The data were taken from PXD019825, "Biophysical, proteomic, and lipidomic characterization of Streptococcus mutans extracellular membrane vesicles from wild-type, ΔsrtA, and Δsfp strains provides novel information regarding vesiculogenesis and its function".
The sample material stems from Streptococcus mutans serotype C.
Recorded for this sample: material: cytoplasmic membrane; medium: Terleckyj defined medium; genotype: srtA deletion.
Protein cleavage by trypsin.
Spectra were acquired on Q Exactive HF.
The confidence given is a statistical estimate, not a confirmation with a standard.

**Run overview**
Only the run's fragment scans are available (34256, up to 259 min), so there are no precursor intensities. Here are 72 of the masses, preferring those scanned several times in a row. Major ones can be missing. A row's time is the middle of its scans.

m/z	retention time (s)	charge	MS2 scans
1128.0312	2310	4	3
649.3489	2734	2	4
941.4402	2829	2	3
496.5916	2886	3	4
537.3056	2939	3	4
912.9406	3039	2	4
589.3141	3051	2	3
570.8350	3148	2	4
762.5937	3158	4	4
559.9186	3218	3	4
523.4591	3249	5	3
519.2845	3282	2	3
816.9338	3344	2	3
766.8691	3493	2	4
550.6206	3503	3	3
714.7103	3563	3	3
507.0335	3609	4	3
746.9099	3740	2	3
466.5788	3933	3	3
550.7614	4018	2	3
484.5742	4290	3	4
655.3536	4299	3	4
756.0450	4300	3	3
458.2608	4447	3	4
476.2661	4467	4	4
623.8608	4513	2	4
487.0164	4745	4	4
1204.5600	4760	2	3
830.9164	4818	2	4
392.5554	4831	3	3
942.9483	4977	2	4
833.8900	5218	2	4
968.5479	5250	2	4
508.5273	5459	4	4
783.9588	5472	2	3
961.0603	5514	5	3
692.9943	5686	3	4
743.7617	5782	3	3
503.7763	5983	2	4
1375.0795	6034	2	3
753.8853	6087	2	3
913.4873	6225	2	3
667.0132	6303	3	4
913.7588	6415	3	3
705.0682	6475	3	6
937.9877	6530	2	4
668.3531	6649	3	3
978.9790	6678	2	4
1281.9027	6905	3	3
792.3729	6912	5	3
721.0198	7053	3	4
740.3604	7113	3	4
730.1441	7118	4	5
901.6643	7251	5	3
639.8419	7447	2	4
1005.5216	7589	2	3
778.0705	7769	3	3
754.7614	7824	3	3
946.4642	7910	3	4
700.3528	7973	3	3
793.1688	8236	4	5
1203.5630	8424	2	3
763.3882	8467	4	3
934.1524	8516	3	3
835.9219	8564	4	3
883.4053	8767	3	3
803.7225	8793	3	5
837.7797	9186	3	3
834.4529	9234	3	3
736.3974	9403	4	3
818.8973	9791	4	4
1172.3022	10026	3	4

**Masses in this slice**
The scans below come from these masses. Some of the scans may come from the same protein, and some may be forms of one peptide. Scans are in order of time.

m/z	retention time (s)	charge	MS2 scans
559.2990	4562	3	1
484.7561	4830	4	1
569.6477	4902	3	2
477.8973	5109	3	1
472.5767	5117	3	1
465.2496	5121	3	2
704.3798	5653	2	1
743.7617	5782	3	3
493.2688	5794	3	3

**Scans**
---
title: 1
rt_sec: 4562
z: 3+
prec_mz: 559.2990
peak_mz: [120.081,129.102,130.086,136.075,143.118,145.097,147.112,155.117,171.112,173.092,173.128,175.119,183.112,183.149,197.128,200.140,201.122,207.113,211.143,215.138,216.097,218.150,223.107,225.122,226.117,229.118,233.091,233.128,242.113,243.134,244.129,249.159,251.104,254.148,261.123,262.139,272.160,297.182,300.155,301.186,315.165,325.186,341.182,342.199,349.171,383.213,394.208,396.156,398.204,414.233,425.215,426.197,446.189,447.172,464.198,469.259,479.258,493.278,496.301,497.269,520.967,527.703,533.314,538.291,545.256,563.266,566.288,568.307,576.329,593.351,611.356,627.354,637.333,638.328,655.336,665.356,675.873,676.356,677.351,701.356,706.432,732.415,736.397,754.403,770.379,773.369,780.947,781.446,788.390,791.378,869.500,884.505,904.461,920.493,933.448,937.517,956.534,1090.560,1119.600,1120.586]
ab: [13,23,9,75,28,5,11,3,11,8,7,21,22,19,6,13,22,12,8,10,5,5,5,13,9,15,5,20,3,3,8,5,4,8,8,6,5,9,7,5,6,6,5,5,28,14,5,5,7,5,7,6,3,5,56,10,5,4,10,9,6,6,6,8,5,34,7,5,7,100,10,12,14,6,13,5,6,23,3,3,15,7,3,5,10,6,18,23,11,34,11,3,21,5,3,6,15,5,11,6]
Sequences that fit:
1. VATAATASVLDIVN(+0.98)SDK (prob. 99%)
Ion assignments: 129.102 -> y(1)-H2O | 130.086 -> y(1)-NH3 | 143.118 -> a(2) | 147.112 -> y(1) | 171.112 -> b(2) | 244.129 -> y(2)-H2O | 254.148 -> b(3)-H2O | 262.139 -> y(2) | 272.160 -> b(3) | 315.165 -> int. ATAA | 325.186 -> b(4)-H2O | 342.199 -> int. LDI | 349.171 -> y(3) | 414.233 -> b(5) | 446.189 -> y(4)-H2O | 447.172 -> y(4)-NH3 | 464.198 -> y(4) | 497.269 -> b(6)-H2O | 545.256 -> y(5)-H2O | 563.266 -> y(5) | 568.307 -> b(7)-H2O | 655.336 -> b(8)-H2O | 676.356 -> y(6) | 754.403 -> b(9)-H2O | 773.369 -> y(7)-H2O | 791.378 -> y(7) | 904.461 -> y(8) | 1090.560 -> y(10)

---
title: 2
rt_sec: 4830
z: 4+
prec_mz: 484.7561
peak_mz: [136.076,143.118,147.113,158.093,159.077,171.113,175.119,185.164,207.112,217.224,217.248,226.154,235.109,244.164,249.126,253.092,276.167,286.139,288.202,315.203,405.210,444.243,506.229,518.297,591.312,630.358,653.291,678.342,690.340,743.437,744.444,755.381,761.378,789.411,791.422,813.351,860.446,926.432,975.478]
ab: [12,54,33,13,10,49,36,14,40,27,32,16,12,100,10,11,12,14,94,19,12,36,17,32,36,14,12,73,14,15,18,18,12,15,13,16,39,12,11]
Sequences that fit:
1. VADEKFVAVDALSFEAPK (prob. 99%)
Ion assignments: 143.118 -> a(2) | 147.113 -> y(1) | 171.113 -> b(2) | 207.112 -> int. SF-CO | 226.154 -> y(2)-H2O | 235.109 -> int. SF | 244.164 -> y(2) | 276.167 -> int. KF | 286.139 -> b(3) | 315.203 -> y(3) | 405.210 -> int. EKF | 444.243 -> y(4) | 591.312 -> y(5) | 678.342 -> y(6) | 690.340 -> b(6) | 789.411 -> b(7) | 791.422 -> y(7) | 860.446 -> b(8)

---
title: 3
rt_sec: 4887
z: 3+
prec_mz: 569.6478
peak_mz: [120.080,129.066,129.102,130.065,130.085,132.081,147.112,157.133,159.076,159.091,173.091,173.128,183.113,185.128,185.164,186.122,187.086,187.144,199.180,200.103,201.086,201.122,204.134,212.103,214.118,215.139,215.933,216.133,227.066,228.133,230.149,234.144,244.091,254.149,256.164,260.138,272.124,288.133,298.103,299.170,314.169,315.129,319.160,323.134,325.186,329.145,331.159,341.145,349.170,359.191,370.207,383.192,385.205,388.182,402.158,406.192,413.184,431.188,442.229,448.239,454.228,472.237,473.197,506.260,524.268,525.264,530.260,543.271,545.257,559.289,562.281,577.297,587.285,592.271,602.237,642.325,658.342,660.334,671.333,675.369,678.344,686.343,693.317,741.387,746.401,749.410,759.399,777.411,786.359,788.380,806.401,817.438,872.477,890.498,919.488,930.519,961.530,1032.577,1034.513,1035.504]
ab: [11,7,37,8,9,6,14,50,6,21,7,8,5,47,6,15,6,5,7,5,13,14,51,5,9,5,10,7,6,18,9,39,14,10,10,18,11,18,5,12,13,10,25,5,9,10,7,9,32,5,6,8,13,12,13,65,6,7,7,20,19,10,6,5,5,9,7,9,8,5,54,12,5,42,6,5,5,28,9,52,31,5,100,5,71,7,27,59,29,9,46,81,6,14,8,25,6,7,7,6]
Sequences that fit:
1. TKEFATVLAALNVDSK (prob. 99%)
Ion assignments: 120.080 -> imm F | 129.102 -> y(1)-H2O | 130.085 -> y(1)-NH3 | 147.112 -> y(1) | 216.133 -> y(2)-H2O | 230.149 -> b(2) | 234.144 -> y(2) | 256.164 -> int. LAA | 299.170 -> int. ALN | 329.145 -> int. NVD | 331.159 -> y(3)-H2O | 349.170 -> y(3) | 359.191 -> b(3) | 370.207 -> int. AALN | 442.229 -> int. LNVD | 448.239 -> y(4) | 506.260 -> b(4) | 545.257 -> y(5)-NH3 | 559.289 -> b(5)-H2O | 562.281 -> y(5) | 577.297 -> b(5) | 658.342 -> y(6)-NH3 | 660.334 -> b(6)-H2O | 675.369 -> y(6) | 678.344 -> b(6) | 746.401 -> y(7) | 759.399 -> b(7)-H2O | 777.411 -> b(7) | 817.438 -> y(8) | 872.477 -> b(8)-H2O | 890.498 -> b(8) | 930.519 -> y(9) | 961.530 -> b(9) | 1032.577 -> b(10)
Probable co-eluting peptide: LAEASAQDLITWSDGK, charge 3, m/z 568.95; its peaks: 185.128 -> b(2) | 204.134 -> y(2) | 314.169 -> b(3) | 319.160 -> y(3) | 385.205 -> b(4) | 406.192 -> y(4) | 472.237 -> b(5) | 543.271 -> b(6) | 592.271 -> y(5) | 671.333 -> b(7) | 693.317 -> y(6) | 786.359 -> b(8) | 806.401 -> y(7) | 919.488 -> y(8) | 1034.513 -> y(9)

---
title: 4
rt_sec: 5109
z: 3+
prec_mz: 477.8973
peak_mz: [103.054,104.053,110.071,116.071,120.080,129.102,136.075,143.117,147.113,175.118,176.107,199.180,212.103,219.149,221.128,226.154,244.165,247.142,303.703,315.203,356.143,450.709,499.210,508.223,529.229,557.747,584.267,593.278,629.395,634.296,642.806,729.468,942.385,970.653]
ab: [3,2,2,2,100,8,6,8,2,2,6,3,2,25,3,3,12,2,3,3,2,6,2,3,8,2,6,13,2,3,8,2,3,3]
Relative to scan 2, this peptide measures about 504.33 Da lighter. Shared peaks include scan 2's y(1), y(2) and y(3).
Sequences that fit:
1. FVAVDALSFEAPK + a calcium ion in place of two protons (+37.947 Da) (site open) (prob. 90%)
Ion assignments: 120.080 -> imm F | 129.102 -> y(1)-H2O | 147.113 -> y(1) | 219.149 -> a(2) | 226.154 -> y(2)-H2O | 244.165 -> y(2) | 247.142 -> b(2) | 315.203 -> y(3) | 450.709 -> y(8)++ | 499.210 -> y(9)-H2O++ | 508.223 -> y(9)++ | 584.267 -> y(11)-H2O++ | 593.278 -> y(11)++ | 634.296 -> y(12)-NH3++ | 642.806 -> y(12)++

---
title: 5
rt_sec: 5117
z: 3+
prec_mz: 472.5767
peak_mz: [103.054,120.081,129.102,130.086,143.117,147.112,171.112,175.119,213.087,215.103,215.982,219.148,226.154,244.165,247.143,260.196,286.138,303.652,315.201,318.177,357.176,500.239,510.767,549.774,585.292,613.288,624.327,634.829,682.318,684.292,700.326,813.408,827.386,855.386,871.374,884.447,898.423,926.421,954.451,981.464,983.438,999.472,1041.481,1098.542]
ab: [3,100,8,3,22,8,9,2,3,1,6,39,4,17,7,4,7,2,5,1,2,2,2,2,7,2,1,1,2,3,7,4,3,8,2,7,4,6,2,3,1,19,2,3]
Against scan 4, this peptide measures about 15.96 Da lighter. The peaks in common include that scan's b(2), y(1), y(2) and y(3). Shifted by that mass, divided by the ion's charge: that scan's y(9)++ to 500.239, y(11)++ to 585.292, y(12)++ to 634.829.
Sequences that fit:
1. FVAVDALSFEAPK with a sodium ion in place of a proton (+21.982 Da); the site is not settled (prob. 90%)
Ion assignments: 120.081 -> imm F | 129.102 -> y(1)-H2O | 130.086 -> y(1)-NH3 | 143.117 -> int. VA-CO | 147.112 -> y(1) | 171.112 -> int. VA | 215.103 -> int. VD | 219.148 -> a(2) | 226.154 -> y(2)-H2O | 244.165 -> y(2) | 247.143 -> b(2) | 286.138 -> int. AVD | 315.201 -> y(3) | 318.177 -> b(3) | 357.176 -> int. AVDA | 500.239 -> y(9)++ | 549.774 -> y(10)++ | 585.292 -> y(11)++ | 613.288 -> y(5) | 634.829 -> y(12)++ | 682.318 -> y(6)-H2O | 700.326 -> y(6) | 813.408 -> y(7) | 884.447 -> y(8) | 981.464 -> y(9)-H2O | 999.472 -> y(9) | 1098.542 -> y(10)

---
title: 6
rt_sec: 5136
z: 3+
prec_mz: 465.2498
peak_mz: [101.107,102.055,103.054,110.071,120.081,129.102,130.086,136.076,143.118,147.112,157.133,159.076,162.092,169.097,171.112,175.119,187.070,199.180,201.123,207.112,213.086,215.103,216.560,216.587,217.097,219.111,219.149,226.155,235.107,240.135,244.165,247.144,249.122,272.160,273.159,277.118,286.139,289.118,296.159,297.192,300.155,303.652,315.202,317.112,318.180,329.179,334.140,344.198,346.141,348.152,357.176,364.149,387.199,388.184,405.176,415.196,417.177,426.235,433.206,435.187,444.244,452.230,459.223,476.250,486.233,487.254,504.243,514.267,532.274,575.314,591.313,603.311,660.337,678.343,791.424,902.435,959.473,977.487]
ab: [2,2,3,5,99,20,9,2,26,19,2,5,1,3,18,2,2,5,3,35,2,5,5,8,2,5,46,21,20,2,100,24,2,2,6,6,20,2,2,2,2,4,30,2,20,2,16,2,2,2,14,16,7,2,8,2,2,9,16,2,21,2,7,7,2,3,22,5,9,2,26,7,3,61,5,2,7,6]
Relative to scan 5, the neutral mass is about 21.98 Da lighter. The peaks in common include that scan's b(2), b(3), y(1), y(2) and y(3). Moved by the same mass: that scan's y(5) to 591.313, y(6) to 678.343, y(7) to 791.424, y(9) to 977.487.
Sequences that fit:
1. FVAVDALSFEAPK (prob. 99%)
Ion assignments: 101.107 -> imm K | 102.055 -> imm E | 120.081 -> imm F | 129.102 -> y(1)-H2O | 130.086 -> y(1)-NH3 | 143.118 -> int. VA-CO | 147.112 -> y(1) | 159.076 -> int. DA-CO | 169.097 -> int. AP | 171.112 -> int. VA | 187.070 -> int. DA | 201.123 -> int. LS | 207.112 -> int. SF-CO | 215.103 -> int. VD | 217.097 -> int. SF-H2O | 219.149 -> a(2) | 226.155 -> y(2)-H2O | 235.107 -> int. SF | 244.165 -> y(2) | 247.144 -> b(2) | 249.122 -> int. FE-CO | 272.160 -> int. ALS | 277.118 -> int. FE | 286.139 -> int. AVD | 296.159 -> y(5)++ | 297.192 -> y(3)-H2O | 300.155 -> int. DAL | 315.202 -> y(3) | 318.180 -> b(3) | 346.141 -> int. SFE-H2O | 348.152 -> int. FEA | 357.176 -> int. AVDA | 364.149 -> int. SFE | 426.235 -> y(4)-H2O | 435.187 -> int. SFEA | 444.244 -> y(4) | 514.267 -> b(5)-H2O | 532.274 -> b(5) | 575.314 -> a(6) | 591.313 -> y(5) | 603.311 -> b(6) | 660.337 -> y(6)-H2O | 678.343 -> y(6) | 791.424 -> y(7) | 959.473 -> y(9)-H2O | 977.487 -> y(9)

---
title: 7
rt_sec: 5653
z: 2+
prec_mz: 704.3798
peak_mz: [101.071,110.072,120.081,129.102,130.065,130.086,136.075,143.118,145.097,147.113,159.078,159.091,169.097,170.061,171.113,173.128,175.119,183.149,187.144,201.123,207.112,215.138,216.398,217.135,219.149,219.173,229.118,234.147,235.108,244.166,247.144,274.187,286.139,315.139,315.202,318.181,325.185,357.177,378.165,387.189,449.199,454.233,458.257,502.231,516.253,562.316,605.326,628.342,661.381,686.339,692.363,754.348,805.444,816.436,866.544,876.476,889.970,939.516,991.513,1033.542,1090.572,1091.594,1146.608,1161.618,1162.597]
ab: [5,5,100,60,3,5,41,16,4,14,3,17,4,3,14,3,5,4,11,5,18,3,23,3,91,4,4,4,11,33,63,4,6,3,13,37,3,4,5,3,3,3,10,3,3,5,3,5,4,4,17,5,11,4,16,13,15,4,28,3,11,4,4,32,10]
Compared with scan 6, the neutral mass is about 14.02 Da heavier. Shared peaks include scan 6's b(2), b(3), y(1), y(2) and y(3). Shifted by that mass: scan 6's y(4) to 458.257, y(5) to 605.326, y(6) to 692.363, y(7) to 805.444, y(9) to 991.513.
Sequences that fit:
1. FVAVDALSFE(+14.02)APK (prob. 90%)
Ion assignments: 120.081 -> imm F | 129.102 -> y(1)-H2O | 130.086 -> y(1)-NH3 | 143.118 -> int. VA-CO | 147.113 -> y(1) | 169.097 -> int. AP | 171.113 -> int. VA | 173.128 -> int. LS-CO | 201.123 -> int. LS | 207.112 -> int. SF-CO | 219.149 -> a(2) | 235.108 -> int. SF | 244.166 -> y(2) | 247.144 -> b(2) | 286.139 -> int. AVD | 315.202 -> y(3) | 318.181 -> b(3) | 357.177 -> int. AVDA | 378.165 -> int. SFE(+14.02) | 387.189 -> int. DALS | 449.199 -> int. SFE(+14.02)A | 458.257 -> y(4) | 605.326 -> y(5) | 692.363 -> y(6) | 805.444 -> y(7) | 876.476 -> y(8) | 991.513 -> y(9) | 1090.572 -> y(10) | 1161.618 -> y(11)

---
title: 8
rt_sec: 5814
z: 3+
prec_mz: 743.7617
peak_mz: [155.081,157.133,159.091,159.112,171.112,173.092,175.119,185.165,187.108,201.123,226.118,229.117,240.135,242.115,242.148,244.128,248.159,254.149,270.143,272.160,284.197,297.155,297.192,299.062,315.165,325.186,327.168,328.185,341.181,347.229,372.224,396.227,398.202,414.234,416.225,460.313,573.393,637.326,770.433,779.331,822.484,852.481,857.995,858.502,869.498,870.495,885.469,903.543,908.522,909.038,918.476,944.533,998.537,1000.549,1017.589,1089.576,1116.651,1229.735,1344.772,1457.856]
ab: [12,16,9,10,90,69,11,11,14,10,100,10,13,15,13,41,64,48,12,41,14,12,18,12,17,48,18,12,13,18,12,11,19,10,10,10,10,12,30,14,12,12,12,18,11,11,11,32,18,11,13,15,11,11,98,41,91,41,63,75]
Against scan 1, this peptide measures about 553.39 Da heavier. Shared peaks include that scan's b(2), b(3) and b(5). Shifted by that mass: that scan's y(4) to 1017.589 (y(9) here), y(5) to 1116.651 (y(10) here), y(6) to 1229.735 (y(11) here), y(7) to 1344.772 (y(12) here), y(8) to 1457.856 (y(13) here).
Sequences that fit:
1. VATAATASVLDIVNSDKLLVTK (prob. 99%)
Ion assignments: 155.081 -> int. AT-H2O | 159.112 -> int. SV-CO | 171.112 -> b(2) | 173.092 -> int. AT | 187.108 -> int. SV | 201.123 -> int. VT | 229.117 -> int. LD | 244.128 -> int. DK | 248.159 -> y(2) | 254.149 -> b(3)-H2O | 272.160 -> b(3) | 315.165 -> int. ATAA | 325.186 -> b(4)-H2O | 328.185 -> int. VLD | 347.229 -> y(3) | 396.227 -> b(5)-H2O | 414.234 -> b(5) | 460.313 -> y(4) | 573.393 -> y(5) | 822.484 -> y(15)++ | 857.995 -> y(16)++ | 858.502 -> y(16)++ 13C | 885.469 -> b(18)++ | 903.543 -> y(8) | 908.522 -> y(17)++ | 1017.589 -> y(9) | 1116.651 -> y(10) | 1229.735 -> y(11) | 1344.772 -> y(12) | 1457.856 -> y(13)

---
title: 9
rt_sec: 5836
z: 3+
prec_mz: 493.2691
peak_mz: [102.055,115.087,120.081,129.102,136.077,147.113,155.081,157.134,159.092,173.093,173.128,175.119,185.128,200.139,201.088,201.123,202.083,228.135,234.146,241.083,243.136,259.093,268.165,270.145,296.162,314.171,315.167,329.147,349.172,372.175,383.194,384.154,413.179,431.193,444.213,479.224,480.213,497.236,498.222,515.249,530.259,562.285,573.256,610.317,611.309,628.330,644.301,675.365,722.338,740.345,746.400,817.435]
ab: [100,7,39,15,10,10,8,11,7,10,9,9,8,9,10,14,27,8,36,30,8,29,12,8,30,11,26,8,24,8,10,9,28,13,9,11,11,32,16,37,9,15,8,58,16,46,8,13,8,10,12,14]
Compared with scan 3, this peptide measures about 229.14 Da lighter. Recurring here: that scan's y(1), y(2), y(3), y(5), y(6) and y(7).
Sequences that fit:
1. EFATVLAALNVDSK (prob. 99%)
Ion assignments: 102.055 -> a(1) | 120.081 -> imm F | 129.102 -> y(1)-H2O | 147.113 -> y(1) | 234.146 -> y(2) | 329.147 -> int. NVD | 349.172 -> y(3) | 431.193 -> b(4)-H2O | 530.259 -> b(5)-H2O | 562.285 -> y(5) | 675.365 -> y(6) | 746.400 -> y(7)

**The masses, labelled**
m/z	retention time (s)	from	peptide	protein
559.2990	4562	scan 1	VATAATASVLDIVN(+0.98)SDK	rplD
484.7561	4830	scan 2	VADEKFVAVDALSFEAPK	rplD
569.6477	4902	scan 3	TKEFATVLAALNVDSK	rplD
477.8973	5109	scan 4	FVAVDALSFEAPK and a calcium ion in place of two protons (+37.947 Da), position not fixed by the fragments	rplD
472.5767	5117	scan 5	FVAVDALSFEAPK, carrying a sodium ion in place of a proton (+21.982 Da) at an undetermined site	rplD
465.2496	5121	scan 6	FVAVDALSFEAPK	rplD
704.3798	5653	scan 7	FVAVDALSFE(+14.02)APK	rplD
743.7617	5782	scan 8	VATAATASVLDIVNSDKLLVTK	rplD
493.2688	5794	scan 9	EFATVLAALNVDSK	rplD

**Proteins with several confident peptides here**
- Scans 1, 2, 3, 4, 5, 6, 7, 8 and 9: 6 peptides of Large ribosomal subunit protein uL4 (rplD, A0AAX1K1J5). These scans cover residues 118-151 and 175-196 of its 207 residues.